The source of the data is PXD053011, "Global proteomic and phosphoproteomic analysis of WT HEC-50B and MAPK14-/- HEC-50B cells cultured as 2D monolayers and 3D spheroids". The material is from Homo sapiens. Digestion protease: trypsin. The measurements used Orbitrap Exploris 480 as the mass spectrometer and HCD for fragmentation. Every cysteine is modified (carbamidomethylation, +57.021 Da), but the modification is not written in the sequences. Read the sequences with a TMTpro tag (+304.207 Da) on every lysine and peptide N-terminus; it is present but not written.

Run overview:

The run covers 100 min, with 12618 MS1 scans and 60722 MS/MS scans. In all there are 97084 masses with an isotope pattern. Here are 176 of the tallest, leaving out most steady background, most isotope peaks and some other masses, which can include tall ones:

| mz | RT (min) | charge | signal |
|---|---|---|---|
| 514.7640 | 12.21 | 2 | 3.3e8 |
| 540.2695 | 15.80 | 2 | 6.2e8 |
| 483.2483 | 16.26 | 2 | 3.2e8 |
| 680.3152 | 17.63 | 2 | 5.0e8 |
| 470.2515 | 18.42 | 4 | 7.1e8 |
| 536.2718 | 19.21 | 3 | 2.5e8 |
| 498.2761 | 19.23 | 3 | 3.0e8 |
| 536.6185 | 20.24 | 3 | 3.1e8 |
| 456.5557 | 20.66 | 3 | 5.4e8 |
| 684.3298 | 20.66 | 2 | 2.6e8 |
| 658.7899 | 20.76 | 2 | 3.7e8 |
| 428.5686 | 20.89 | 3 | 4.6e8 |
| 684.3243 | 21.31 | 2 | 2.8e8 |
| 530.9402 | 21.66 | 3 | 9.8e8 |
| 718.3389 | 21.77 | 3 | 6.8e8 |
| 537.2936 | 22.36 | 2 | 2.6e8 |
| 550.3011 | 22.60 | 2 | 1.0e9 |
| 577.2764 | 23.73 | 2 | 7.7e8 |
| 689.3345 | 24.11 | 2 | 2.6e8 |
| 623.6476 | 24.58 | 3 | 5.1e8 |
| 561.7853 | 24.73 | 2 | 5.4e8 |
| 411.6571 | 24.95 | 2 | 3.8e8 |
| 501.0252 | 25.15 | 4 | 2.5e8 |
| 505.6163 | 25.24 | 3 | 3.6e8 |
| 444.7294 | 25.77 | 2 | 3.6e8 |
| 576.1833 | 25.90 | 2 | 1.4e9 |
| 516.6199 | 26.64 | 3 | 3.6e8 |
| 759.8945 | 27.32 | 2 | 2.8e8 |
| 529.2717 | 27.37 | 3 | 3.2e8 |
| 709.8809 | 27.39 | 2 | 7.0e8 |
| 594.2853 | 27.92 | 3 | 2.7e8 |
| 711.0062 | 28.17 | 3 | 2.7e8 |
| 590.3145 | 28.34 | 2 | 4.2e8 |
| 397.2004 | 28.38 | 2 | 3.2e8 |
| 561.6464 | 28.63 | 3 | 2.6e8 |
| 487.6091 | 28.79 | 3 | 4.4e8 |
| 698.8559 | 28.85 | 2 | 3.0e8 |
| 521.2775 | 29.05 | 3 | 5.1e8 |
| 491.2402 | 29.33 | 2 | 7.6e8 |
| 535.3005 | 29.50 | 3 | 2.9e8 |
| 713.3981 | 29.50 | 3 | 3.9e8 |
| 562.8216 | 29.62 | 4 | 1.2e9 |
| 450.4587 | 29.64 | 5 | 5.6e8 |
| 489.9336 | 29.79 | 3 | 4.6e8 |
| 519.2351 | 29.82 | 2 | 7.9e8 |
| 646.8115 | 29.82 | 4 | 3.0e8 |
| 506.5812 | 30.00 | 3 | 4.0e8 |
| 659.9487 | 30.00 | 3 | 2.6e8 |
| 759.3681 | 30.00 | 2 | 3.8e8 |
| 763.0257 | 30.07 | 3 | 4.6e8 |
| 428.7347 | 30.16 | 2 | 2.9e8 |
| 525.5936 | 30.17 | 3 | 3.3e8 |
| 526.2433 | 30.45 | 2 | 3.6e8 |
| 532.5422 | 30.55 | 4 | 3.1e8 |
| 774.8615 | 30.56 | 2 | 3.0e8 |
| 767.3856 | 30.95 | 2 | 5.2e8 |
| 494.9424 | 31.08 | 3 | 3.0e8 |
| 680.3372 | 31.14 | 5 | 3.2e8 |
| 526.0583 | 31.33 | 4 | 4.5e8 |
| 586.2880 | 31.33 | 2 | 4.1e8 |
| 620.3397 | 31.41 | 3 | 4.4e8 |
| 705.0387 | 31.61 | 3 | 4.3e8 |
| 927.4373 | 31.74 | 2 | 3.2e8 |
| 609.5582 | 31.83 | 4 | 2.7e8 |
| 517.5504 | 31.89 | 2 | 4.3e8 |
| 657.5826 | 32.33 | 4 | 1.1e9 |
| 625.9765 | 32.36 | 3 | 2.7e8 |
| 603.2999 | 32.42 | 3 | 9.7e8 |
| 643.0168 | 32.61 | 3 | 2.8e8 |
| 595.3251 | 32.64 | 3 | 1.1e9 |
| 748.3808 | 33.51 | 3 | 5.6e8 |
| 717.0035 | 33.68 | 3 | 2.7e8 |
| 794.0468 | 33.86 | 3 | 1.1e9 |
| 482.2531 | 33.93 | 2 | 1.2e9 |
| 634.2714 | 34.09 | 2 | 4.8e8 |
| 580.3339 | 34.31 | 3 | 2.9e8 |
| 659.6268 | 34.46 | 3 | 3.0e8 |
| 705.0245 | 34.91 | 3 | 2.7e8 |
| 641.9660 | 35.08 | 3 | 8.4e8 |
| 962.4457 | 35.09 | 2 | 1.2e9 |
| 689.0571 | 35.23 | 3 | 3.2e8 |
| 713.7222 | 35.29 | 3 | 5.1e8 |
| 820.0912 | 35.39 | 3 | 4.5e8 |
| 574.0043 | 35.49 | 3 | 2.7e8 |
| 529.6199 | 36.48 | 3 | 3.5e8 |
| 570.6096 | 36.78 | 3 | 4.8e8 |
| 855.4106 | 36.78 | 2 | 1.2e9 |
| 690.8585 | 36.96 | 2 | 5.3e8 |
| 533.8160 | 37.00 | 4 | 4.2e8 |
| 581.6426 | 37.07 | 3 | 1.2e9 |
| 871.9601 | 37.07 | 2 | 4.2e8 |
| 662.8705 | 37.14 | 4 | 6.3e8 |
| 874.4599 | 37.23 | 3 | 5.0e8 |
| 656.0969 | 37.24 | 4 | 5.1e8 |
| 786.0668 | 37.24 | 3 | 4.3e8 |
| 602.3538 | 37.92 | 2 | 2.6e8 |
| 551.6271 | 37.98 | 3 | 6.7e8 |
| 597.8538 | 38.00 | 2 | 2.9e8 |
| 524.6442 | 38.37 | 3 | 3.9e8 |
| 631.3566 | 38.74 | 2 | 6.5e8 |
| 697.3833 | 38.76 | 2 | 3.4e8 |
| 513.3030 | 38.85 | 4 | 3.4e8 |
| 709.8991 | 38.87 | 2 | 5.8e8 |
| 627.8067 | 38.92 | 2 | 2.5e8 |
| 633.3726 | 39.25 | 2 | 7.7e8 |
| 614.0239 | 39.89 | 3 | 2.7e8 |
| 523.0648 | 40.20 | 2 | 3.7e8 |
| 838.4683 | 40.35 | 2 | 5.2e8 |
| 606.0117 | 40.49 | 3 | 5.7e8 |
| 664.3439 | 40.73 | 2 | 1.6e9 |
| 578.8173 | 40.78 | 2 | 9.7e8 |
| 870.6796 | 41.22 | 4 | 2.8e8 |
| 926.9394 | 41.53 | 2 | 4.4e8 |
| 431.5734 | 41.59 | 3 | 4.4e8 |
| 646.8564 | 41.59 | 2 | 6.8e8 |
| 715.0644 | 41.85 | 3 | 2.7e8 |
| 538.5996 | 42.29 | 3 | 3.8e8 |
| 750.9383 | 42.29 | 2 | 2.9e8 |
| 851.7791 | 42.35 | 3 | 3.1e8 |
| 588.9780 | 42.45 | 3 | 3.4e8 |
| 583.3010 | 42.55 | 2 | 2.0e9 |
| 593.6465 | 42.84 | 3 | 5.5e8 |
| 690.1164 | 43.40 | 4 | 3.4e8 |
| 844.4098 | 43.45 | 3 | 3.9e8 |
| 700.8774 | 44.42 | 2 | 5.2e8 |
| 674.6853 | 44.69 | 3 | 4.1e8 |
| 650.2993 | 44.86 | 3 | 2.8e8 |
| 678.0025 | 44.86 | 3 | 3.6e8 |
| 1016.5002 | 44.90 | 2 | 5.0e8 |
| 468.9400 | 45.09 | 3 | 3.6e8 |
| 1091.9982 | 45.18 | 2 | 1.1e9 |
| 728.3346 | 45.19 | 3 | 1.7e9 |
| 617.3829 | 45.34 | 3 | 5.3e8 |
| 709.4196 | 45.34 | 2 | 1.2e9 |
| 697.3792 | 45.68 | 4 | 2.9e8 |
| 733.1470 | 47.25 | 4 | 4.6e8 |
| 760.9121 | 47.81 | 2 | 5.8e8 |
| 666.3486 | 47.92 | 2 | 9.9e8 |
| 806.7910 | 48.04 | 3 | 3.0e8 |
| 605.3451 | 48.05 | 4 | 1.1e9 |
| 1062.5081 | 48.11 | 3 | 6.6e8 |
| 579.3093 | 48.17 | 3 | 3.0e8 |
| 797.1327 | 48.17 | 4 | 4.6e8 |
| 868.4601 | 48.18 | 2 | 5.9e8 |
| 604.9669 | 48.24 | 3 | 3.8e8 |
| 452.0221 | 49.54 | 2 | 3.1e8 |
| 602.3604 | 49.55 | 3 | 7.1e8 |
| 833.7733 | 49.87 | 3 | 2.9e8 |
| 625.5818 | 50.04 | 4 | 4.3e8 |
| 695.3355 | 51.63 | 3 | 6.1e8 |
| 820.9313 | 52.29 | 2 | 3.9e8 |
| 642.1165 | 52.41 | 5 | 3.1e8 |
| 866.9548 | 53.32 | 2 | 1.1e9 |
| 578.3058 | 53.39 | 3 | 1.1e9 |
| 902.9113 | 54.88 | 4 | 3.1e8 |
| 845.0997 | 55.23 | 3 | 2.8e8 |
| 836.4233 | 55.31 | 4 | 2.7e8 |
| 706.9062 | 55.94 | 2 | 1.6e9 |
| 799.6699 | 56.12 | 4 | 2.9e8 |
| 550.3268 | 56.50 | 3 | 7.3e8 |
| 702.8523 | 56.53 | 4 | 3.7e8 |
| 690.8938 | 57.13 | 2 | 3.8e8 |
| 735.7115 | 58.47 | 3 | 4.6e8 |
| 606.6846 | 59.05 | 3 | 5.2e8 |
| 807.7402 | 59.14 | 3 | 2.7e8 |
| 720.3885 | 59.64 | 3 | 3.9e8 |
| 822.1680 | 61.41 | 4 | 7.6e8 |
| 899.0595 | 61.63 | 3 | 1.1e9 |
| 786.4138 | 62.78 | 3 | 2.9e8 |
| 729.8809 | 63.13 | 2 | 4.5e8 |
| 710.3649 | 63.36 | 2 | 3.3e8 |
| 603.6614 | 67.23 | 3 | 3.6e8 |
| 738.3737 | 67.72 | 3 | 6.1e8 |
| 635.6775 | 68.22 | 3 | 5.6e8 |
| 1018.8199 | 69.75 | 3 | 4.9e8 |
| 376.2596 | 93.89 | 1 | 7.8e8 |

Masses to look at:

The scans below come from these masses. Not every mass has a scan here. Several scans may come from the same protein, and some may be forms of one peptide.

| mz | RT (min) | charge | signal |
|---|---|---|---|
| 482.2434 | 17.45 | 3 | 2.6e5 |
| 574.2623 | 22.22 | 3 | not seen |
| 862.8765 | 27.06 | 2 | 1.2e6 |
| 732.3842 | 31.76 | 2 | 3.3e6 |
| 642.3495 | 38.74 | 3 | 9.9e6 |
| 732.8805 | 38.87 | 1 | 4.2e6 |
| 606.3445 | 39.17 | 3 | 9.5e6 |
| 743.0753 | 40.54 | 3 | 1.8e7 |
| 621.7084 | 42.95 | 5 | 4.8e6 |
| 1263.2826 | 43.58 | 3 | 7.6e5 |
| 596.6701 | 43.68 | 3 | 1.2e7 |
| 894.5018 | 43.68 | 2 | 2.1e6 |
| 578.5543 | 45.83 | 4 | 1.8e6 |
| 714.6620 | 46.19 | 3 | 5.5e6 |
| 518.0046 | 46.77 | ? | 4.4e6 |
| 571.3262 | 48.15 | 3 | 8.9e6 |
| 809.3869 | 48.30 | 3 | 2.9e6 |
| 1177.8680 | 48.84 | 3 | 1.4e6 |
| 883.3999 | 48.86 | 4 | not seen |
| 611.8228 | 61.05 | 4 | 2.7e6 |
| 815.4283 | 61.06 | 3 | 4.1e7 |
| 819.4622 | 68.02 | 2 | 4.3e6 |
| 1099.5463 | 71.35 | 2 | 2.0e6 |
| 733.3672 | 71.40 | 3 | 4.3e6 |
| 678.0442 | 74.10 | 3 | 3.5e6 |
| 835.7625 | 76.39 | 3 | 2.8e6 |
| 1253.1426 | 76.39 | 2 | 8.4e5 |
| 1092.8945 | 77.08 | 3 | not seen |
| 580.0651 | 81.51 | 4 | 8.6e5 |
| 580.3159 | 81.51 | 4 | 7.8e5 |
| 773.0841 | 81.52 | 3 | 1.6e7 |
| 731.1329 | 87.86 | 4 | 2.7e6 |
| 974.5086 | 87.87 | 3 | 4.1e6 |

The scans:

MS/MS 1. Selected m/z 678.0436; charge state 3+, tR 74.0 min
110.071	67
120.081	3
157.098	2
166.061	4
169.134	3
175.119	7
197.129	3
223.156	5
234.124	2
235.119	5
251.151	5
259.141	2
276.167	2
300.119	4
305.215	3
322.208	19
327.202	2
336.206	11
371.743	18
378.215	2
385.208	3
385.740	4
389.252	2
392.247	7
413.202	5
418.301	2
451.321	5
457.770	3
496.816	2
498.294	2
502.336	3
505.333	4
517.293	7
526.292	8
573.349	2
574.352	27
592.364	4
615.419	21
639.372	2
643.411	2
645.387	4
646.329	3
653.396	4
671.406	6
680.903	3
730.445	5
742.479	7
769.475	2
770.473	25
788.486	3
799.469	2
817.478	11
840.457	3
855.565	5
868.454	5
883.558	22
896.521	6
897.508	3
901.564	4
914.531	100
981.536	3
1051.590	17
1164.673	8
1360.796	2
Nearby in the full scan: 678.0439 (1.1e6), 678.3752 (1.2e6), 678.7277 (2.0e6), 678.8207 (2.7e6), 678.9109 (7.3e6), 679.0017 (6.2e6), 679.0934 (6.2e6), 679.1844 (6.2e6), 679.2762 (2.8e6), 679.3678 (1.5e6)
Interpreted peaks:
m/z 175.119: y(1)
m/z 276.167: y(2)
m/z 389.252: y(3)
m/z 502.336: y(4)
m/z 615.419: y(5)
m/z 730.445: y(6)
m/z 817.478: y(7)
m/z 914.531: y(8)
m/z 457.770: y(8)^2+
m/z 1051.590: y(9)
m/z 1164.673: y(10)
m/z 1360.796: y(12)
m/z 680.903: y(12)^2+
m/z 392.247: b(1)
m/z 505.333: b(2)
m/z 868.454: b(5)
m/z 981.536: b(6)
m/z 259.141: y(2)-17
m/z 799.469: y(7)-18
m/z 896.521: y(8)-18
m/z 897.508: y(8)-17
m/z 517.293: y(9)-18^2+
m/z 574.352: b(3)-98
m/z 671.406: b(4)-98
m/z 770.473: b(5)-98
m/z 883.558: b(6)-98
m/z 840.457: a(5)
m/z 645.387: prec-98^3+
m/z 169.134: int. PV-28
m/z 197.129: int. PV
m/z 223.156: int. LH-28
m/z 235.119: int. HP
m/z 251.151: int. LH
m/z 300.119: int. PSD
m/z 413.202: int. PSDL
m/z 639.372: int. PSDLIL
m/z 110.071: imm H
m/z 305.215: cleaved tag
Proposed sequence: SLS(ph)PVLHPSDLILTR 0.99

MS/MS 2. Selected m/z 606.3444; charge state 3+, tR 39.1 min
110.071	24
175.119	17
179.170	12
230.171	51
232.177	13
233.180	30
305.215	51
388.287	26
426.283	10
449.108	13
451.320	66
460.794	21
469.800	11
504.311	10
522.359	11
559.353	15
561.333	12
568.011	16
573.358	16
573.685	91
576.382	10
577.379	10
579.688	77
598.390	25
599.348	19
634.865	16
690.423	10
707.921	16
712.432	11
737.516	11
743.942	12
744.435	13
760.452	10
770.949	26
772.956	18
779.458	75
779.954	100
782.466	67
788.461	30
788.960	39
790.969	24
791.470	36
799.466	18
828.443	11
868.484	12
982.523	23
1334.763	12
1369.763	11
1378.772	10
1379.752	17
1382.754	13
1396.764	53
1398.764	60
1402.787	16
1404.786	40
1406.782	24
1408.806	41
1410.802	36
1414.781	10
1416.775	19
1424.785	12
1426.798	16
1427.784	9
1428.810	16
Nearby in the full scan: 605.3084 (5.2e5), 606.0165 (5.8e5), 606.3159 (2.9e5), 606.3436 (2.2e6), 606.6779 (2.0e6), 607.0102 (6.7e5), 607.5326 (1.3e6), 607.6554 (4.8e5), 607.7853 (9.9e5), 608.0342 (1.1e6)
Interpreted peaks:
m/z 451.320: y(1)
m/z 598.390: y(2)
m/z 712.432: y(3)
m/z 799.466: y(4)
m/z 737.516: b(1)
m/z 426.283: b(2)^2+
m/z 868.484: y(5)-98
m/z 982.523: y(6)-98
m/z 460.794: b(3)-98^2+
m/z 504.311: b(4)-98^2+
m/z 561.333: b(5)-98^2+
m/z 634.865: b(6)-98^2+
m/z 573.685: prec-98^3+
m/z 305.215: cleaved tag
Proposed sequence: KNS(ph)SNFK 0.95

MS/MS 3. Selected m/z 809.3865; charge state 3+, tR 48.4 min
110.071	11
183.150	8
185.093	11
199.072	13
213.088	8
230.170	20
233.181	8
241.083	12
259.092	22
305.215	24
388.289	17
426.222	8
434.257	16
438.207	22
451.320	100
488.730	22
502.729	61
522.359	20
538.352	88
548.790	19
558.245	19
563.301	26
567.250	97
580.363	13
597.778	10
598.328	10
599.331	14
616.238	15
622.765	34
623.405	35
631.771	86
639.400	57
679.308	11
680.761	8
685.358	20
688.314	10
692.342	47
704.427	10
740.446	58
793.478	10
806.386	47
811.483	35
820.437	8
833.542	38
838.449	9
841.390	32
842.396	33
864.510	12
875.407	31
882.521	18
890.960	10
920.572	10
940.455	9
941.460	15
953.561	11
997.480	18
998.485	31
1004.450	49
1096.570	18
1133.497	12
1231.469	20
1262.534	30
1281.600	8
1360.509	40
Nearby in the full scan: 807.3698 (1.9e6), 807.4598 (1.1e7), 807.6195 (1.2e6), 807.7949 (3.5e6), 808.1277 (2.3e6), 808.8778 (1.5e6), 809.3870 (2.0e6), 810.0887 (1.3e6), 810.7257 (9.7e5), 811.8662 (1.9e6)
Interpreted peaks:
m/z 451.320: y(1)
m/z 538.352: y(2)
m/z 639.400: y(3)
m/z 740.446: y(4)
m/z 811.483: y(5)
m/z 882.521: y(6)
m/z 953.561: y(7)
m/z 434.257: b(1)
m/z 563.301: b(2)
m/z 692.342: b(3)
m/z 806.386: b(4)
m/z 1231.469: b(7)
m/z 1360.509: b(8)
m/z 793.478: y(5)-18
m/z 864.510: y(6)-18
m/z 875.407: b(5)-98
m/z 1004.450: b(6)-98
m/z 1133.497: b(7)-98
m/z 1262.534: b(8)-98
m/z 241.083: int. EE-18
m/z 259.092: int. EE
m/z 305.215: cleaved tag
Proposed sequence: EEENS(ph)EEELAAATTSK 0.99

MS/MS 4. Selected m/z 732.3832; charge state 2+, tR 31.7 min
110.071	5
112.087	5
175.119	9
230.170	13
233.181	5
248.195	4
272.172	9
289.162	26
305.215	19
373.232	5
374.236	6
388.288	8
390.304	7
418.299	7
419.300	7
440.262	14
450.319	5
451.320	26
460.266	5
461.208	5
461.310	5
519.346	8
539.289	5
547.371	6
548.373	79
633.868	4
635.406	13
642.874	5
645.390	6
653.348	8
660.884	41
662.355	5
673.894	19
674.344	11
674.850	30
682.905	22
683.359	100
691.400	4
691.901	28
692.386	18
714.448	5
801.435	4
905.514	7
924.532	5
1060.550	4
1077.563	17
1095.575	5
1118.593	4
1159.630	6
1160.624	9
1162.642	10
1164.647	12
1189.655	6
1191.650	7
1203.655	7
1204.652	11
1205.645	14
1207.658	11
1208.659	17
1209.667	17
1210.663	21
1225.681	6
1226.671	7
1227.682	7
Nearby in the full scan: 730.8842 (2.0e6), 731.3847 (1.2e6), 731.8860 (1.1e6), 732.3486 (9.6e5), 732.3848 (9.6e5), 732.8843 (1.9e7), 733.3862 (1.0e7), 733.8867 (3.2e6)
Interpreted peaks: none
Proposed sequence: no reliable match

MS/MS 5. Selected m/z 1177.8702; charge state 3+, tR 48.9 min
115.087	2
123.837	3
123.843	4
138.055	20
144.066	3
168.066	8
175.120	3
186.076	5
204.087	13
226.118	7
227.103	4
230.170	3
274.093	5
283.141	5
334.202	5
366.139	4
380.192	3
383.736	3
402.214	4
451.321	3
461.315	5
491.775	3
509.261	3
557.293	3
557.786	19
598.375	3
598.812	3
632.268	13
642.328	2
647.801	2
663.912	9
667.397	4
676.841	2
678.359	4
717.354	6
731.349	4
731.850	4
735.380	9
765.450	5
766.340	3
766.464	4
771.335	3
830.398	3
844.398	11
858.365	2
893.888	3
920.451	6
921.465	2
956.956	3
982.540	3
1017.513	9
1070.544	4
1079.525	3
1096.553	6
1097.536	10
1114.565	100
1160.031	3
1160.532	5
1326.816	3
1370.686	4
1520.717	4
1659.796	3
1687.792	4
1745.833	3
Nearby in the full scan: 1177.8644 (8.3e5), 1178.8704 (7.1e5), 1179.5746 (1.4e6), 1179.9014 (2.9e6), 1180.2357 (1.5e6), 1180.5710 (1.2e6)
Interpreted peaks:
m/z 175.120: y(1)
m/z 678.359: y(6)
m/z 735.380: y(7)
m/z 1017.513: y(10)
m/z 509.261: y(10)^2+
m/z 1114.565: y(11)
m/z 557.786: y(11)^2+
m/z 1520.717: y(15)
m/z 1745.833: y(17)
m/z 1160.532: y(22)^2+
m/z 461.315: b(1)
m/z 598.375: b(2)
m/z 1096.553: y(11)-18
m/z 1097.536: y(11)-17
m/z 667.397: b(3)-98
m/z 334.202: b(3)-98^2+
m/z 766.464: b(4)-98
m/z 383.736: b(4)-98^2+
m/z 982.540: b(6)-98
m/z 491.775: b(6)-98^2+
m/z 557.293: b(7)-98^2+
m/z 647.801: b(8)-18^2+
m/z 731.349: b(10)-98^2+
m/z 771.335: b(10)-18^2+
m/z 1687.792: b(12)-98
m/z 844.398: b(12)-98^2+
m/z 956.956: b(14)-98^2+
m/z 1160.031: b(18)-98^2+
m/z 226.118: int. PQ
m/z 227.103: int. PE
m/z 283.141: int. PQG
m/z 380.192: int. PPGQ
m/z 632.268: int. PQGFSD
m/z 731.850: b(10)-98^2+ isotope
Proposed sequence: RHS(ph)VSEMTSCPEPQGFSDPPGQGPTGTFR via the M+1 peak 0.99

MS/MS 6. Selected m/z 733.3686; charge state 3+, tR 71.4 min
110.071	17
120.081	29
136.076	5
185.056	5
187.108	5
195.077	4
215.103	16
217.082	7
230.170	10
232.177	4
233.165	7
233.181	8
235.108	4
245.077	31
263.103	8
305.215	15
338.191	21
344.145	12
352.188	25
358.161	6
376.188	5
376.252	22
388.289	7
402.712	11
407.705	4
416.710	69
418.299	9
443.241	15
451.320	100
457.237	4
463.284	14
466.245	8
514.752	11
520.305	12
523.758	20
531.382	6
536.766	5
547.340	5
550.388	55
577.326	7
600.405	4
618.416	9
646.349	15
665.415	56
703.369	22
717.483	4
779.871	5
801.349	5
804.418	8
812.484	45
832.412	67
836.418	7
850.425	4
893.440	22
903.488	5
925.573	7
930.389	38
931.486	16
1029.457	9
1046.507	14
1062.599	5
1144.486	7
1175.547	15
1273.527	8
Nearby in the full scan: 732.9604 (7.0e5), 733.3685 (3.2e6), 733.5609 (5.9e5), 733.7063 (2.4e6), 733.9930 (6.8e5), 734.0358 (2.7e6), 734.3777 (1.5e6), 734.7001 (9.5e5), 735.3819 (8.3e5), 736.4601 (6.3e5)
Interpreted peaks:
m/z 451.320: y(1)
m/z 550.388: y(2)
m/z 665.415: y(3)
m/z 812.484: y(4)
m/z 925.573: y(5)
m/z 376.252: b(1)
m/z 463.284: b(2)
m/z 520.305: b(3)
m/z 577.326: b(4)
m/z 801.349: b(6)
m/z 930.389: b(7)
m/z 1029.457: b(8)
m/z 1144.486: b(9)
m/z 1273.527: b(10)
m/z 646.349: b(5)-98
m/z 703.369: b(6)-98
m/z 832.412: b(7)-98
m/z 931.486: b(8)-98
m/z 1046.507: b(9)-98
m/z 1175.547: b(10)-98
m/z 187.108: int. VD-28
m/z 215.103: int. VD
m/z 217.082: int. DE-28
m/z 235.108: int. FD-28
m/z 245.077: int. DE
m/z 263.103: int. FD
m/z 344.145: int. EVD
m/z 358.161: int. DEL
m/z 376.188: int. LFD
m/z 120.081: imm F
m/z 305.215: cleaved tag
Proposed sequence: ASGGS(ph)GEVDELFDVK 0.99

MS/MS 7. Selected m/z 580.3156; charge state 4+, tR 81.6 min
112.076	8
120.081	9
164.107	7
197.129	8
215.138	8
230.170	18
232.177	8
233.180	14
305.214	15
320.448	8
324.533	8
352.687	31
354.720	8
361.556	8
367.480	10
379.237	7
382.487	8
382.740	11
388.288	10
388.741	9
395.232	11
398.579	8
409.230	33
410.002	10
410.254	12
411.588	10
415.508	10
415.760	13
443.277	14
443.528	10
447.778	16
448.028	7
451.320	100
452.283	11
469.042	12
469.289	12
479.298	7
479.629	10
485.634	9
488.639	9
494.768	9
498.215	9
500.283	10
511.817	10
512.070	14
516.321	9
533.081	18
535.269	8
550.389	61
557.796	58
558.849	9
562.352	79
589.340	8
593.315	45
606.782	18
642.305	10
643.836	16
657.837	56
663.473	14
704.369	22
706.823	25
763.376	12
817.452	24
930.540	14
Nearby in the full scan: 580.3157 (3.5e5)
Interpreted peaks:
m/z 451.320: y(1)
m/z 550.389: y(2)
m/z 663.473: y(3)
m/z 452.283: b(1)
m/z 589.340: b(2)
m/z 704.369: b(3)
m/z 352.687: b(3)^2+
m/z 817.452: b(4)
m/z 409.230: b(4)^2+
m/z 930.540: b(5)
m/z 606.782: b(7)^2+
m/z 642.305: b(8)^2+
m/z 706.823: b(9)^2+
m/z 763.376: b(10)^2+
m/z 500.283: b(6)-98^2+
m/z 557.796: b(7)-98^2+
m/z 593.315: b(8)-98^2+
m/z 657.837: b(9)-98^2+
m/z 120.081: imm F
m/z 305.214: cleaved tag
Proposed sequence: FHDIIS(ph)DAEIEIVK via the M+1 peak 0.99

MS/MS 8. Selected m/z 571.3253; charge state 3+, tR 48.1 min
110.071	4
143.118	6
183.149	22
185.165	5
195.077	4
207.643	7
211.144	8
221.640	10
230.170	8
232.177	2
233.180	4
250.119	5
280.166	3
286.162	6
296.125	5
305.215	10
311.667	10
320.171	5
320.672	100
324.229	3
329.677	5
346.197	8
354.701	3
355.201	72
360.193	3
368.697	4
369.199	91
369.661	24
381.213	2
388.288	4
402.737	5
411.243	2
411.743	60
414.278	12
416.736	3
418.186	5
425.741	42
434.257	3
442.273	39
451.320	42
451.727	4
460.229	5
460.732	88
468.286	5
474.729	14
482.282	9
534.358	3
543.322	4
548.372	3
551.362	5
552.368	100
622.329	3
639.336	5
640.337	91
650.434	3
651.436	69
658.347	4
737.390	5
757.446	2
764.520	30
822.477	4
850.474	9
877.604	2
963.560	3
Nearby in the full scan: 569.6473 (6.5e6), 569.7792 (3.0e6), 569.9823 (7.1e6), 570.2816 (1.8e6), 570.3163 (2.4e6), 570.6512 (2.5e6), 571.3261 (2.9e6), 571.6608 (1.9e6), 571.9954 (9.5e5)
Interpreted peaks:
m/z 451.320: y(1)
m/z 552.368: y(2)
m/z 651.436: y(3)
m/z 764.520: y(4)
m/z 877.604: y(5)
m/z 442.273: b(1)
m/z 221.640: b(1)^2+
m/z 286.162: b(2)^2+
m/z 369.661: b(3)^2+
m/z 418.186: b(4)^2+
m/z 474.729: b(5)^2+
m/z 534.358: y(2)-18
m/z 640.337: b(3)-98
m/z 320.672: b(3)-98^2+
m/z 737.390: b(4)-98
m/z 369.199: b(4)-98^2+
m/z 850.474: b(5)-98
m/z 425.741: b(5)-98^2+
m/z 963.560: b(6)-98
m/z 482.282: b(6)-98^2+
m/z 622.329: b(8)-18^2+
m/z 414.278: a(1)
m/z 543.322: a(2)
m/z 183.149: int. PL-28
m/z 211.144: int. PL
m/z 324.229: int. PLL
m/z 110.071: imm H
m/z 305.215: cleaved tag
Proposed sequence: HES(ph)PLLVTK 0.99

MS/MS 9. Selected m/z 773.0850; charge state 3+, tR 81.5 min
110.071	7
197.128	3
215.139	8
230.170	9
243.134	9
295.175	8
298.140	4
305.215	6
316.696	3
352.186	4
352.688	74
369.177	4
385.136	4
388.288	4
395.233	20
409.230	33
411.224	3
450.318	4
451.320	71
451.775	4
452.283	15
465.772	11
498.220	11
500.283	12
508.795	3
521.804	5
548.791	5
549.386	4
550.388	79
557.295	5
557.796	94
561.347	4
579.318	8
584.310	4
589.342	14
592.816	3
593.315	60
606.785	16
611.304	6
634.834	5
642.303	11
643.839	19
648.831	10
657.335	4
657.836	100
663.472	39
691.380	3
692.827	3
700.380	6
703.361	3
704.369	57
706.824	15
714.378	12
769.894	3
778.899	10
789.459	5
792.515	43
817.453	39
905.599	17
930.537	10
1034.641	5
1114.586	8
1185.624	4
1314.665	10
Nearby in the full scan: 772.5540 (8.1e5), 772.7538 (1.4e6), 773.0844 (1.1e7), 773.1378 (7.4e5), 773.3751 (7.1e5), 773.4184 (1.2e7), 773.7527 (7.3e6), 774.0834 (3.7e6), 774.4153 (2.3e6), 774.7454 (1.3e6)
Interpreted peaks:
m/z 451.320: y(1)
m/z 550.388: y(2)
m/z 663.472: y(3)
m/z 792.515: y(4)
m/z 905.599: y(5)
m/z 1034.641: y(6)
m/z 452.283: b(1)
m/z 589.342: b(2)
m/z 295.175: b(2)^2+
m/z 704.369: b(3)
m/z 352.688: b(3)^2+
m/z 817.453: b(4)
m/z 409.230: b(4)^2+
m/z 930.537: b(5)
m/z 465.772: b(5)^2+
m/z 606.785: b(7)^2+
m/z 642.303: b(8)^2+
m/z 706.824: b(9)^2+
m/z 500.283: b(6)-98^2+
m/z 1114.586: b(7)-98
m/z 557.796: b(7)-98^2+
m/z 1185.624: b(8)-98
m/z 593.315: b(8)-98^2+
m/z 1314.665: b(9)-98
m/z 657.836: b(9)-98^2+
m/z 714.378: b(10)-98^2+
m/z 778.899: b(11)-98^2+
m/z 561.347: a(2)
m/z 789.459: a(4)
m/z 215.139: int. EI-28
m/z 243.134: int. EI
m/z 110.071: imm H
m/z 305.215: cleaved tag
Proposed sequence: FHDIIS(ph)DAEIEIVK 0.99

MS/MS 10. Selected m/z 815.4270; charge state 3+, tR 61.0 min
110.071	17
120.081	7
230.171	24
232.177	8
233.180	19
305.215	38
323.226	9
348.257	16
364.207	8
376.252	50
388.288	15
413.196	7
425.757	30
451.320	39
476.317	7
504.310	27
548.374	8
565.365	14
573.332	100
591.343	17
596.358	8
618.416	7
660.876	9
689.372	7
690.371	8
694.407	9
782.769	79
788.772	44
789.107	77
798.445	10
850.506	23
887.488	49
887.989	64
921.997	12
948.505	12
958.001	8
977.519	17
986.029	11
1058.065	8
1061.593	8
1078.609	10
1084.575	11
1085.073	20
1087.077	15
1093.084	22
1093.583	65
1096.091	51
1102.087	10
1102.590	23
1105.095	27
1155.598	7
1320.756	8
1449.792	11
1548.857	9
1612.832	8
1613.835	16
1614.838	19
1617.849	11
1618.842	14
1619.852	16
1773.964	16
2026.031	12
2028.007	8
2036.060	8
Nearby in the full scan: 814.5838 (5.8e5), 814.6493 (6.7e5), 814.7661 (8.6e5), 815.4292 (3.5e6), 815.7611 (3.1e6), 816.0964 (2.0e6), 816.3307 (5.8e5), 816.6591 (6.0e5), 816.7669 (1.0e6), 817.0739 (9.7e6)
Interpreted peaks:
m/z 451.320: y(1)
m/z 565.365: y(2)
m/z 694.407: y(3)
m/z 850.506: y(4)
m/z 425.757: y(4)^2+
m/z 1078.609: y(6)
m/z 596.358: y(7)^2+
m/z 1320.756: y(8)
m/z 660.876: y(8)^2+
m/z 1449.792: y(9)
m/z 1548.857: y(10)
m/z 1773.964: y(13)
m/z 887.488: y(13)^2+
m/z 376.252: b(1)
m/z 504.310: b(2)
m/z 948.505: y(5)-17
m/z 1061.593: y(6)-17
m/z 921.997: y(14)-98^2+
m/z 986.029: y(15)-98^2+
m/z 573.332: b(3)-98
m/z 798.445: b(6)-98
m/z 1155.598: b(9)-98
m/z 348.257: a(1)
m/z 476.317: a(2)
m/z 782.769: prec-98^3+
m/z 305.215: cleaved tag
m/z 887.989: y(13)^2+ isotope
Proposed sequence: AQS(ph)PGAVEEILDRENK 0.99

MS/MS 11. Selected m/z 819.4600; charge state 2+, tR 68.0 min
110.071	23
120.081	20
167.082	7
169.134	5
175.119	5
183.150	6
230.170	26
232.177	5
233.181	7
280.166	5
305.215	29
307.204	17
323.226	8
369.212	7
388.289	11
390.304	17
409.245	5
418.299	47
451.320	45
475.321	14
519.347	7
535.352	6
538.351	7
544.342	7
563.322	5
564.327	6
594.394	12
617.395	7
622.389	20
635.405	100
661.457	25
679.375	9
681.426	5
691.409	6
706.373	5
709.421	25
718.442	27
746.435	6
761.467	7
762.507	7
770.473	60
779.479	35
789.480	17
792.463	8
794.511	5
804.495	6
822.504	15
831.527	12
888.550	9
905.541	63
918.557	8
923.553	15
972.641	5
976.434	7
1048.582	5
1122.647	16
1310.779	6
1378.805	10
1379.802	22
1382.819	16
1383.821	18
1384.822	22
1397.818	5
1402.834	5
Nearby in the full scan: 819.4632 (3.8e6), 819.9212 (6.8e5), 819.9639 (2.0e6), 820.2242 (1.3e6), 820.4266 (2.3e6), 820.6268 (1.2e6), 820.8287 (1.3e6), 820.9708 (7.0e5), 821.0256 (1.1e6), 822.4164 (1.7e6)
Interpreted peaks:
m/z 451.320: y(1)
m/z 538.351: y(2)
m/z 635.405: y(3)
m/z 418.299: b(1)
m/z 475.321: b(2)
m/z 622.389: b(3)
m/z 709.421: b(4)
m/z 822.504: b(5)
m/z 617.395: y(3)-18
m/z 718.442: y(4)-98
m/z 831.527: y(5)-98
m/z 918.557: y(6)-98
m/z 1122.647: y(8)-98
m/z 691.409: b(4)-18
m/z 804.495: b(5)-18
m/z 905.541: b(6)-98
m/z 390.304: a(1)
m/z 594.394: a(3)
m/z 681.426: a(4)
m/z 794.511: a(5)
m/z 770.473: prec-98^2+
m/z 120.081: imm F
m/z 305.215: cleaved tag
Proposed sequence: LGFSLT(ph)PSK 0.99

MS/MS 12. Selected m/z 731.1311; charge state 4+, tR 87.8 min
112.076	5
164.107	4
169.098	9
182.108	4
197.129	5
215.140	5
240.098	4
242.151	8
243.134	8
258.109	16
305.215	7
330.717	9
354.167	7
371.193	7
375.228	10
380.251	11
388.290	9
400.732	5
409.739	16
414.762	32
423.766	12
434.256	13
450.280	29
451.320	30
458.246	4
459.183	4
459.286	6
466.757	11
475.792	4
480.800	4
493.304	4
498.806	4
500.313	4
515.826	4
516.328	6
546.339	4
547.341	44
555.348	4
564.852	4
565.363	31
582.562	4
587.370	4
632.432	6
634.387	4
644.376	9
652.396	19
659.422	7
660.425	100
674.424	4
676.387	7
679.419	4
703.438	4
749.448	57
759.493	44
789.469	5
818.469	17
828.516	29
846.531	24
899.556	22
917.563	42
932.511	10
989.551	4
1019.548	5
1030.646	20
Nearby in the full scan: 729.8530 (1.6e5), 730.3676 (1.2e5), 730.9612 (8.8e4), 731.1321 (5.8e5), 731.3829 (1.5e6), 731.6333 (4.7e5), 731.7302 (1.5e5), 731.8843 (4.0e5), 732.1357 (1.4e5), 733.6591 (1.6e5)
Interpreted peaks:
m/z 451.320: y(1)
m/z 565.363: y(2)
m/z 652.396: y(3)
m/z 749.448: y(4)
m/z 375.228: y(4)^2+
m/z 434.256: b(1)
m/z 547.341: b(2)
m/z 660.425: b(3)
m/z 759.493: b(4)
m/z 846.531: b(5)
m/z 917.563: b(6)
m/z 1030.646: b(7)
m/z 634.387: y(3)-18
m/z 818.469: y(5)-98
m/z 409.739: y(5)-98^2+
m/z 932.511: y(6)-98
m/z 466.757: y(6)-98^2+
m/z 1019.548: y(7)-98
m/z 828.516: b(5)-18
m/z 899.556: b(6)-18
m/z 632.432: a(3)
m/z 215.140: int. EL-28
m/z 240.098: int. QE-18
m/z 242.151: int. LQ
m/z 243.134: int. EL
m/z 258.109: int. QE
m/z 371.193: int. LQE
m/z 305.215: cleaved tag
Proposed sequence: ELLVSALQELESSTSNS(ph)PSNK 0.99

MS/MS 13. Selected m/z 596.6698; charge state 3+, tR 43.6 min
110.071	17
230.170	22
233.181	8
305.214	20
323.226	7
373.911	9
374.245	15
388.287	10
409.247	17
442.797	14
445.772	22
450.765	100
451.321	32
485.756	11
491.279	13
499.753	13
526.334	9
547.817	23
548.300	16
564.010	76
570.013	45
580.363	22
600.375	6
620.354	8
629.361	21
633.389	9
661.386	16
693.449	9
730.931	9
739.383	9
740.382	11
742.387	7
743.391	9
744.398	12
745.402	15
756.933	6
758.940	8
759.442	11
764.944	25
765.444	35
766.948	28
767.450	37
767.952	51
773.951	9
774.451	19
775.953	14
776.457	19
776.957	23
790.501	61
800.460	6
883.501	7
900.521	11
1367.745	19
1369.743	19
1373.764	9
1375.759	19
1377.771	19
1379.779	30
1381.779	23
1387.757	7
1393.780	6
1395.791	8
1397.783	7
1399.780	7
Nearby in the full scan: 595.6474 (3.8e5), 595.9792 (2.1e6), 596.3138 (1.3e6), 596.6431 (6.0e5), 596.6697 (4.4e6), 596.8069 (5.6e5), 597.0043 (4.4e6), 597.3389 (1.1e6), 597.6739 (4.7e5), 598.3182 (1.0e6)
Interpreted peaks:
m/z 451.321: y(1)
m/z 580.363: y(2)
m/z 693.449: y(3)
m/z 790.501: y(4)
m/z 491.279: b(2)
m/z 548.300: b(3)
m/z 661.386: b(4)
m/z 409.247: b(5)^2+
m/z 499.753: b(6)^2+
m/z 600.375: y(8)-98^2+
m/z 800.460: b(5)-17
m/z 900.521: b(6)-98
m/z 450.765: b(6)-98^2+
m/z 620.354: b(9)-98^2+
m/z 633.389: a(4)
m/z 564.010: prec-98^3+
m/z 305.214: cleaved tag
Proposed sequence: GEGIRT(ph)PLEK 0.99

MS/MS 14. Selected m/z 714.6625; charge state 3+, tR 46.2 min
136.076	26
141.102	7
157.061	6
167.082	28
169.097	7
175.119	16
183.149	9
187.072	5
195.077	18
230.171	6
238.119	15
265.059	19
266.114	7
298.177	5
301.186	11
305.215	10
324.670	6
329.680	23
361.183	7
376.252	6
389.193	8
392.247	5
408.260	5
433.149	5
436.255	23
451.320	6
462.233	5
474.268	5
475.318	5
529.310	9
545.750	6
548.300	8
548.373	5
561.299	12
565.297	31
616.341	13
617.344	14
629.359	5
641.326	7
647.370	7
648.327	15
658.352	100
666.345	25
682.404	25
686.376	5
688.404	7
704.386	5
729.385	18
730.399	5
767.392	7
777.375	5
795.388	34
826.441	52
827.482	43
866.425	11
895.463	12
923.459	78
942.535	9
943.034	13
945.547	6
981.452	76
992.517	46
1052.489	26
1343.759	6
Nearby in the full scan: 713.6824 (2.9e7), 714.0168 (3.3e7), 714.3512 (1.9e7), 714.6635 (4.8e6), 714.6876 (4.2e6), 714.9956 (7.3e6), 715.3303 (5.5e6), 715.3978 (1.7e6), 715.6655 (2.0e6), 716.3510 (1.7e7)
Interpreted peaks:
m/z 175.119: y(1)
m/z 361.183: y(3)
m/z 474.268: y(4)
m/z 561.299: y(5)
m/z 658.352: y(6)
m/z 329.680: y(6)^2+
m/z 729.385: y(7)
m/z 826.441: y(8)
m/z 545.750: y(10)^2+
m/z 436.255: b(1)
m/z 565.297: b(2)
m/z 666.345: b(3)
m/z 795.388: b(4)
m/z 866.425: b(5)
m/z 981.452: b(6)
m/z 1052.489: b(7)
m/z 641.326: y(6)-17
m/z 895.463: y(9)-98
m/z 992.517: y(10)-98
m/z 777.375: b(4)-18
m/z 408.260: a(1)
m/z 767.392: a(4)
m/z 141.102: int. AP-28
m/z 169.097: int. AP
m/z 187.072: int. AD
m/z 265.059: int. PS(ph)
m/z 298.177: int. PSL
m/z 433.149: int. APS(ph)P
m/z 305.215: cleaved tag
Proposed sequence: METEADAPS(ph)PAPSLGER 0.99

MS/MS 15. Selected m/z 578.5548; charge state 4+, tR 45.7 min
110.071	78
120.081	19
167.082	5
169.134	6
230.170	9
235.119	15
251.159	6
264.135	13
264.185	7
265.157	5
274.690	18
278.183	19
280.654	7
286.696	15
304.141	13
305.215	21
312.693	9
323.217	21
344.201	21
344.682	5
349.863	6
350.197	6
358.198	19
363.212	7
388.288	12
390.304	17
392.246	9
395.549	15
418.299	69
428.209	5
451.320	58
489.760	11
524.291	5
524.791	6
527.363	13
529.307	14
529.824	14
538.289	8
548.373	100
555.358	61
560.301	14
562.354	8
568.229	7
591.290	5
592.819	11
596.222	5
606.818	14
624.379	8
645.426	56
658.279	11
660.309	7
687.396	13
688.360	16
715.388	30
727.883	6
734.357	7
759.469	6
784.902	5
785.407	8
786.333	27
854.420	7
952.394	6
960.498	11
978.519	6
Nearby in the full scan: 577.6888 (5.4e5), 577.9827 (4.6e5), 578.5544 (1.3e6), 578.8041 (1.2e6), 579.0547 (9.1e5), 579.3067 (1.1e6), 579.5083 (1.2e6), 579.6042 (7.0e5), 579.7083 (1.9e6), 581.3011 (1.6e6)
Interpreted peaks:
m/z 451.320: y(1)
m/z 548.373: y(2)
m/z 274.690: y(2)^2+
m/z 645.426: y(3)
m/z 323.217: y(3)^2+
m/z 759.469: y(4)
m/z 418.299: b(1)
m/z 555.358: b(2)
m/z 278.183: b(2)^2+
m/z 715.388: b(3)
m/z 358.198: b(3)^2+
m/z 978.519: b(6)-98
m/z 489.760: b(6)-98^2+
m/z 538.289: b(7)-98^2+
m/z 606.818: b(8)-98^2+
m/z 727.883: b(10)-98^2+
m/z 784.902: b(11)-98^2+
m/z 390.304: a(1)
m/z 527.363: a(2)
m/z 687.396: a(3)
m/z 235.119: int. PH
m/z 591.290: int. PHLEN
m/z 596.222: int. PPS(ph)PH
m/z 110.071: imm H
m/z 305.215: cleaved tag
m/z 785.407: b(11)-98^2+ isotope
Proposed sequence: LHCPPS(ph)PHLENPPK 0.99

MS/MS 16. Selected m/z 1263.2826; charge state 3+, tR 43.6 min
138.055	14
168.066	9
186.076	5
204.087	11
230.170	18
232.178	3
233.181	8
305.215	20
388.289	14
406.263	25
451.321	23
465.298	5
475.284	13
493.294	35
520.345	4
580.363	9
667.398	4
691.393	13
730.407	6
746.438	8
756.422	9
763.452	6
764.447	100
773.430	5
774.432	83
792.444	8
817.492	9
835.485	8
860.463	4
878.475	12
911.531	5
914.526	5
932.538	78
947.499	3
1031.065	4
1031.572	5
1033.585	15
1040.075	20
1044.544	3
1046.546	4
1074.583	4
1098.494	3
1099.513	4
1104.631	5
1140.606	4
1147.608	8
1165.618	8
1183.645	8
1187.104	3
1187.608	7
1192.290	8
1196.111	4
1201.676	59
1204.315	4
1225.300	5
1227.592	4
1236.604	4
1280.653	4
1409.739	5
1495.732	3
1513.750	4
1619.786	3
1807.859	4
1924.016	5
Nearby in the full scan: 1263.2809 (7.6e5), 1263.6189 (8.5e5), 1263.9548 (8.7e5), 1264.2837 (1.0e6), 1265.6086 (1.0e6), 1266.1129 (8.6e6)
Interpreted peaks:
m/z 451.321: y(1)
m/z 580.363: y(2)
m/z 667.398: y(3)
m/z 764.447: y(4)
m/z 835.485: y(5)
m/z 932.538: y(6)
m/z 1033.585: y(7)
m/z 1104.631: y(8)
m/z 1201.676: y(9)
m/z 817.492: y(10)^2+
m/z 911.531: y(12)^2+
m/z 1040.075: y(14)^2+
m/z 406.263: b(1)
m/z 493.294: b(2)
m/z 691.393: b(4)
m/z 1098.494: b(7)
m/z 746.438: y(4)-18
m/z 914.526: y(6)-18
m/z 1031.065: y(14)-18^2+
m/z 1074.583: y(15)-98^2+
m/z 1409.739: y(22)-98^2+
m/z 475.284: b(2)-18
m/z 774.432: b(5)-98
m/z 465.298: a(2)
m/z 520.345: int. SK
m/z 878.475: int. PCTSK
m/z 305.215: cleaved tag
m/z 1031.572: y(14)-18^2+ isotope
Proposed sequence: TSPTT(ph)PEASATNS(ph)PCTSKPATPAPSEK 0.65; TSPTTPEAS(ph)ATNS(ph)PCTSKPATPAPSEK 0.15; TSPTT(ph)PEAS(ph)ATNSPCTSKPATPAPSEK 0.10
These differ only in where the modification sits.

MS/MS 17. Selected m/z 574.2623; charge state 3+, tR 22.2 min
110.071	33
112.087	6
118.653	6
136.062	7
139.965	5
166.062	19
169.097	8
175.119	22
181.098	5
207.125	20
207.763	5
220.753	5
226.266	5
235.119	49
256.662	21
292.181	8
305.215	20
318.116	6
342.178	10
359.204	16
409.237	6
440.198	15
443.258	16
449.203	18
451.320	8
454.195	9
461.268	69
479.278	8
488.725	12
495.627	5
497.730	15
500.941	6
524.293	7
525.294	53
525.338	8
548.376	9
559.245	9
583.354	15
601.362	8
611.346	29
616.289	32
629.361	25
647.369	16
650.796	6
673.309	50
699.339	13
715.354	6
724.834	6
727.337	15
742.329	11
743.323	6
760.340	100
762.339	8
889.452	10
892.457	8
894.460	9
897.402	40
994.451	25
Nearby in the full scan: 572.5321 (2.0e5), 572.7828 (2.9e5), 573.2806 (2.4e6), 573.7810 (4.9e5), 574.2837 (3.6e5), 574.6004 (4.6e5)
Interpreted peaks:
m/z 175.119: y(1)
m/z 359.204: y(3)
m/z 616.289: y(5)
m/z 673.309: y(6)
m/z 760.340: y(7)
m/z 897.402: y(8)
m/z 449.203: y(8)^2+
m/z 994.451: y(9)
m/z 497.730: y(9)^2+
m/z 559.245: b(2)
m/z 727.337: b(4)
m/z 342.178: y(3)-17
m/z 742.329: y(7)-18
m/z 440.198: y(8)-18^2+
m/z 488.725: y(9)-18^2+
m/z 461.268: b(2)-98
m/z 629.361: b(4)-98
m/z 699.339: a(4)
m/z 169.097: int. PA
m/z 207.125: int. PH-28
m/z 235.119: int. PH
m/z 110.071: imm H
m/z 112.087: imm R-17
m/z 305.215: cleaved tag
Proposed sequence: SS(ph)PAPHSGPCPSR 0.70; S(ph)SPAPHSGPCPSR 0.20
These differ only in where the modification sits.

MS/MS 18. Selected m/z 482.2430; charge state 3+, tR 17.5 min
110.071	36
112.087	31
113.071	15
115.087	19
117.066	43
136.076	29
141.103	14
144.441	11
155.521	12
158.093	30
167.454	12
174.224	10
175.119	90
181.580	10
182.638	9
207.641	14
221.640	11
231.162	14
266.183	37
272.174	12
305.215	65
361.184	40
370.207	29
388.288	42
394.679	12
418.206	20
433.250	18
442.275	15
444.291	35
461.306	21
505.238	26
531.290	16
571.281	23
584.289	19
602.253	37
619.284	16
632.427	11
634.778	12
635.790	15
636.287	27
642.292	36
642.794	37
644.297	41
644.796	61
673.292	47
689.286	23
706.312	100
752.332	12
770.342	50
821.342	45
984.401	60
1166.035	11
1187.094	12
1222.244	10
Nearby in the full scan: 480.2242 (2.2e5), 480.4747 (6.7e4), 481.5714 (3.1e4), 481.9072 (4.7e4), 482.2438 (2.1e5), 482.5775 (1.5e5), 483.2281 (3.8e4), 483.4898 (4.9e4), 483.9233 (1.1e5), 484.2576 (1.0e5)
Interpreted peaks:
m/z 175.119: y(1)
m/z 361.184: y(3)
m/z 418.206: y(4)
m/z 505.238: y(5)
m/z 619.284: y(6)
m/z 706.312: y(7)
m/z 821.342: y(8)
m/z 984.401: y(9)
m/z 231.162: b(1)^2+
m/z 370.207: b(3)^2+
m/z 571.281: b(8)^2+
m/z 158.093: y(1)-17
m/z 602.253: y(6)-17
m/z 689.286: y(7)-17
m/z 112.087: imm R-17
m/z 136.076: imm Y
m/z 305.215: cleaved tag
Proposed sequence: RYDSNSGGER 0.99

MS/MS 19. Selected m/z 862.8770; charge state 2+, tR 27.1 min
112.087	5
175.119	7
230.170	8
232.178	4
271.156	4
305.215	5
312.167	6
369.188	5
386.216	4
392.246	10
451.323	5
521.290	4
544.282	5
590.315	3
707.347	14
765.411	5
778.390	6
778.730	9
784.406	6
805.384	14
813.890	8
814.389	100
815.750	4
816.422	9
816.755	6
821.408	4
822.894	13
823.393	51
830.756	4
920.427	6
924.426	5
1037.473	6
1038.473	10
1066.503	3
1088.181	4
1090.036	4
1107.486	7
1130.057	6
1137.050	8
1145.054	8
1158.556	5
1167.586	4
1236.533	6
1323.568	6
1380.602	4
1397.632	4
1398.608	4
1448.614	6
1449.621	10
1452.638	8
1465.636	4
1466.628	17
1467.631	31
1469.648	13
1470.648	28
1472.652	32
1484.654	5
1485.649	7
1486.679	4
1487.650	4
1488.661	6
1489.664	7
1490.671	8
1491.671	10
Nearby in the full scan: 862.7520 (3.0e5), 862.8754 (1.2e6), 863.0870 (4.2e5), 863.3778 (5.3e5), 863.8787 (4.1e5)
Interpreted peaks:
m/z 175.119: y(1)
m/z 386.216: y(4)
m/z 544.282: y(6)
m/z 707.347: y(7)
m/z 1037.473: y(11)
m/z 392.246: b(1)
m/z 521.290: b(2)
m/z 312.167: y(3)-17
m/z 369.188: y(4)-17
m/z 590.315: b(3)-98
m/z 920.427: b(7)-98
m/z 813.890: prec-98^2+
m/z 112.087: imm R-17
m/z 305.215: cleaved tag
Proposed sequence: SES(ph)GGSEYGTGPGR 0.85

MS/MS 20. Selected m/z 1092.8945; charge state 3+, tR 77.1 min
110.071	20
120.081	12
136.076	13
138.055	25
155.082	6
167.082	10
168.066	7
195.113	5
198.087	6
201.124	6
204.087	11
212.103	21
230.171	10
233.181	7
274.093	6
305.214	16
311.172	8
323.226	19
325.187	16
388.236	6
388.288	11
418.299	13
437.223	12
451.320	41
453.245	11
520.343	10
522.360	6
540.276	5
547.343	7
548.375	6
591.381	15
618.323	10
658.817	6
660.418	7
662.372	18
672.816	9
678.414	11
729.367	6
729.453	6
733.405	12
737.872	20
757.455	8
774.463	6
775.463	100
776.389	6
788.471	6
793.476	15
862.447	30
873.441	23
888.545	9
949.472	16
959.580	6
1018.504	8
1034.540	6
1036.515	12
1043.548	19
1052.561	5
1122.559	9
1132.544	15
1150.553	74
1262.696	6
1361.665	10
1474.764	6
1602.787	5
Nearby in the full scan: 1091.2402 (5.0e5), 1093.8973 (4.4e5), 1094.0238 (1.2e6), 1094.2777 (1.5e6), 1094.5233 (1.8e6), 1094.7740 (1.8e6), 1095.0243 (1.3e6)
Interpreted peaks:
m/z 451.320: y(1)
m/z 618.323: y(2)
m/z 776.389: y(4)
m/z 873.441: y(5)
m/z 437.223: y(5)^2+
m/z 418.299: b(1)
m/z 547.343: b(2)
m/z 662.372: b(3)
m/z 733.405: b(4)
m/z 862.447: b(5)
m/z 949.472: b(6)
m/z 1036.515: b(7)
m/z 1150.553: b(8)
m/z 1361.665: b(10)
m/z 1602.787: b(12)
m/z 520.343: y(2)-98
m/z 591.381: y(3)-98
m/z 678.414: y(4)-98
m/z 775.463: y(5)-98
m/z 388.236: y(5)-98^2+
m/z 888.545: y(6)-98
m/z 959.580: y(7)-98
m/z 1262.696: y(10)-98
m/z 1018.504: b(7)-18
m/z 1132.544: b(8)-18
m/z 1122.559: a(8)
m/z 201.124: int. SL
m/z 212.103: int. NP
m/z 325.187: int. PNL
m/z 453.245: int. PNLQ
m/z 540.276: int. PNLQS
m/z 305.214: cleaved tag
Proposed sequence: LEDAESSNPNLQSLLSTDALPSAS(ph)K via the M+1 peak 0.99

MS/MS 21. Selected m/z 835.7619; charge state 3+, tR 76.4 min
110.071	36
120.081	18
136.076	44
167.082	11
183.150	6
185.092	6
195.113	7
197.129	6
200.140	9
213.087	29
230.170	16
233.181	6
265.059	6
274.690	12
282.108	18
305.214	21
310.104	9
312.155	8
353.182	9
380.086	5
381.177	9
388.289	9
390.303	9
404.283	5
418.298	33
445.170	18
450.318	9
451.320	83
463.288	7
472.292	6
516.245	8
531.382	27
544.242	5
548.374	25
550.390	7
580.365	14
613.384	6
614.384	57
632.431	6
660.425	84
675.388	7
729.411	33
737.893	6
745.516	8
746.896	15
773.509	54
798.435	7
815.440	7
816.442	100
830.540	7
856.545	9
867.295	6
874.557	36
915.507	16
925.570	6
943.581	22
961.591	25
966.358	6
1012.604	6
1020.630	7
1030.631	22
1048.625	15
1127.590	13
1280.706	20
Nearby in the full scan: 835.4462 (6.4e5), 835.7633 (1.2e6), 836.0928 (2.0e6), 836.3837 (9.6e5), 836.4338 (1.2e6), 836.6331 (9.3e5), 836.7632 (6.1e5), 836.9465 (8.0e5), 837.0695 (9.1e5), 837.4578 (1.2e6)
Interpreted peaks:
m/z 451.320: y(1)
m/z 614.384: y(2)
m/z 729.411: y(3)
m/z 816.442: y(4)
m/z 915.507: y(5)
m/z 1127.590: y(7)
m/z 418.298: b(1)
m/z 531.382: b(2)
m/z 660.425: b(3)
m/z 773.509: b(4)
m/z 874.557: b(5)
m/z 961.591: b(6)
m/z 1048.625: b(7)
m/z 798.435: y(4)-18
m/z 856.545: b(5)-18
m/z 943.581: b(6)-18
m/z 1280.706: b(9)-98
m/z 390.303: a(1)
m/z 632.431: a(3)
m/z 745.516: a(4)
m/z 1020.630: a(7)
m/z 185.092: int. PD-28
m/z 213.087: int. PD
m/z 265.059: int. S(ph)P
m/z 312.155: int. PDV
m/z 380.086: int. S(ph)PD
m/z 136.076: imm Y
m/z 305.214: cleaved tag
Proposed sequence: LLELTSSYS(ph)PDVSDYK 0.98

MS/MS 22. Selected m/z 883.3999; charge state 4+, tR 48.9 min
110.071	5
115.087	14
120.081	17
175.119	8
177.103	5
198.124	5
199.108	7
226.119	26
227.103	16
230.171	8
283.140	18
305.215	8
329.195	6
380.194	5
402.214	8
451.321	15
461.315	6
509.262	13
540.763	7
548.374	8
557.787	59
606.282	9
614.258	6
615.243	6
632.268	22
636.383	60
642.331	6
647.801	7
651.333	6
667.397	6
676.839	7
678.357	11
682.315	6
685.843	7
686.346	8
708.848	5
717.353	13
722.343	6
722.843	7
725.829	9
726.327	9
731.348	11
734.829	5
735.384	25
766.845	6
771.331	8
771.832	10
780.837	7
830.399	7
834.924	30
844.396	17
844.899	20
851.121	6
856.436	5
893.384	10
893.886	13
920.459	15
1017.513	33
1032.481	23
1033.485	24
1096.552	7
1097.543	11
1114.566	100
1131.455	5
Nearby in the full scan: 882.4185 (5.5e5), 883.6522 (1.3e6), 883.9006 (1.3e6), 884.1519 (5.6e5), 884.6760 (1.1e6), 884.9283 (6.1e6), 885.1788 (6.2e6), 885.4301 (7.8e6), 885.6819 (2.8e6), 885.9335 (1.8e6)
Interpreted peaks:
m/z 175.119: y(1)
m/z 678.357: y(6)
m/z 735.384: y(7)
m/z 920.459: y(9)
m/z 1017.513: y(10)
m/z 509.262: y(10)^2+
m/z 1114.566: y(11)
m/z 557.787: y(11)^2+
m/z 461.315: b(1)
m/z 540.763: b(6)^2+
m/z 606.282: b(7)^2+
m/z 893.384: b(12)^2+
m/z 1096.552: y(11)-18
m/z 1097.543: y(11)-17
m/z 667.397: b(3)-98
m/z 647.801: b(8)-18^2+
m/z 651.333: b(9)-98^2+
m/z 731.348: b(10)-98^2+
m/z 771.331: b(10)-18^2+
m/z 771.832: b(10)-17^2+
m/z 844.396: b(12)-98^2+
m/z 198.124: int. PQ-28
m/z 199.108: int. PT
m/z 226.119: int. PQ
m/z 227.103: int. PE
m/z 283.140: int. PQG
m/z 380.194: int. PPGQ
m/z 632.268: int. PQGFSD
m/z 110.071: imm H
m/z 120.081: imm F
m/z 305.215: cleaved tag
m/z 844.899: b(12)-98^2+ isotope
m/z 893.886: b(12)^2+ isotope
Proposed sequence: RHS(ph)VSEMTSCPEPQGFSDPPGQGPTGTFR 0.50; RHSVS(ph)EMTSCPEPQGFSDPPGQGPTGTFR 0.35
These differ only in where the modification sits.

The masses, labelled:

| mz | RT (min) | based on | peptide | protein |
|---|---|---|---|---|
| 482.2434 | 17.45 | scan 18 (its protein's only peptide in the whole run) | RYDSNSGGER | PSMC1 (rests on one peptide) |
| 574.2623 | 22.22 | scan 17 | SS(ph)PAPHSGPCPSR (site uncertain) | PRR5 |
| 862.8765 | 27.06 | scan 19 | SES(ph)GGSEYGTGPGR | CHD3 |
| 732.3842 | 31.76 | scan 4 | unassigned | - |
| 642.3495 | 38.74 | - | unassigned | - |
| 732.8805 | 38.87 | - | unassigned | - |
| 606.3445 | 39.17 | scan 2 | KNS(ph)SNFK | HDAC1 |
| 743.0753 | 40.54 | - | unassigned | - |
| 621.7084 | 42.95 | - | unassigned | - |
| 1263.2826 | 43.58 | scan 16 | TSPTT(ph)PEASATNS(ph)PCTSKPATPAPSEK (site uncertain) | CHD3 |
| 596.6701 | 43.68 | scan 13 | GEGIRT(ph)PLEK | CHD3 |
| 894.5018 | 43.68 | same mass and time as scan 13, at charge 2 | GEGIRT(ph)PLEK | CHD3 |
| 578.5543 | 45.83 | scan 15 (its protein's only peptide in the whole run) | LHCPPS(ph)PHLENPPK | KMT2E (rests on one peptide) |
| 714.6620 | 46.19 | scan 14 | METEADAPS(ph)PAPSLGER | CHD3 |
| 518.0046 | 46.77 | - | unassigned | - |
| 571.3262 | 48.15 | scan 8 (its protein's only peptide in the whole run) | HES(ph)PLLVTK | RUBCN (rests on one peptide) |
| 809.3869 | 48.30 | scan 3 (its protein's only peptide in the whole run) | EEENS(ph)EEELAAATTSK | MYBL2 (rests on one peptide) |
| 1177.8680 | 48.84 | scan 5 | RHS(ph)VSEMTSCPEPQGFSDPPGQGPTGTFR via the M+1 peak | PRR5 |
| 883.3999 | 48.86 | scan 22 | RHS(ph)VSEMTSCPEPQGFSDPPGQGPTGTFR (site uncertain) | PRR5 |
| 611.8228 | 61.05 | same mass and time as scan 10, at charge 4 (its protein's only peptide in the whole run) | AQS(ph)PGAVEEILDRENK | BET1L (rests on one peptide) |
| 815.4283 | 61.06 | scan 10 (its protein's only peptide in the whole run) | AQS(ph)PGAVEEILDRENK | BET1L (rests on one peptide) |
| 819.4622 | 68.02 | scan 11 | LGFSLT(ph)PSK | COIL |
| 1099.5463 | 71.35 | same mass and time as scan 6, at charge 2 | ASGGS(ph)GEVDELFDVK | COPE |
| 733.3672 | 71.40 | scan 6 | ASGGS(ph)GEVDELFDVK | COPE |
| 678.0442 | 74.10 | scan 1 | SLS(ph)PVLHPSDLILTR | GPN1 |
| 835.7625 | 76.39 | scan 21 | LLELTSSYS(ph)PDVSDYK | COIL |
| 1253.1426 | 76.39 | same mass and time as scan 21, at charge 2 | LLELTSSYS(ph)PDVSDYK | COIL |
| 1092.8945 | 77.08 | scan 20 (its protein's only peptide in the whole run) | LEDAESSNPNLQSLLSTDALPSAS(ph)K via the M+1 peak | ASF1A (rests on one peptide) |
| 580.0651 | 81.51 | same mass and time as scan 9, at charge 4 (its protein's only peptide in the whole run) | FHDIIS(ph)DAEIEIVK | P4HA1 (rests on one peptide) |
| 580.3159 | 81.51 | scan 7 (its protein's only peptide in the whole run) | FHDIIS(ph)DAEIEIVK via the M+1 peak | P4HA1 (rests on one peptide) |
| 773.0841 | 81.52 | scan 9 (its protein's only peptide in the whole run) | FHDIIS(ph)DAEIEIVK | P4HA1 (rests on one peptide) |
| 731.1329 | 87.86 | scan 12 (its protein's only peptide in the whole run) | ELLVSALQELESSTSNS(ph)PSNK | COG1 (rests on one peptide) |
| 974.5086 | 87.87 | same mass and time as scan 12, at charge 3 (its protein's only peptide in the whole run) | ELLVSALQELESSTSNS(ph)PSNK | COG1 (rests on one peptide) |

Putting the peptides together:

- Scans 5, 17 and 22: 2 peptides of Proline-rich protein 5 (PRR5, P85299). These scans cover residues 280-321 of its 388 residues.
- Scans 11 and 21: 2 peptides of Coilin (COIL, P38432). These scans cover residues 298-306 and 481-496 of its 576 residues.
- Scans 13, 14, 16 and 19: 4 peptides of Chromodomain-helicase-DNA-binding protein 3 (CHD3, Q12873). These scans cover residues 88-101, 1537-1573 and 1593-1609 of its 2000 residues.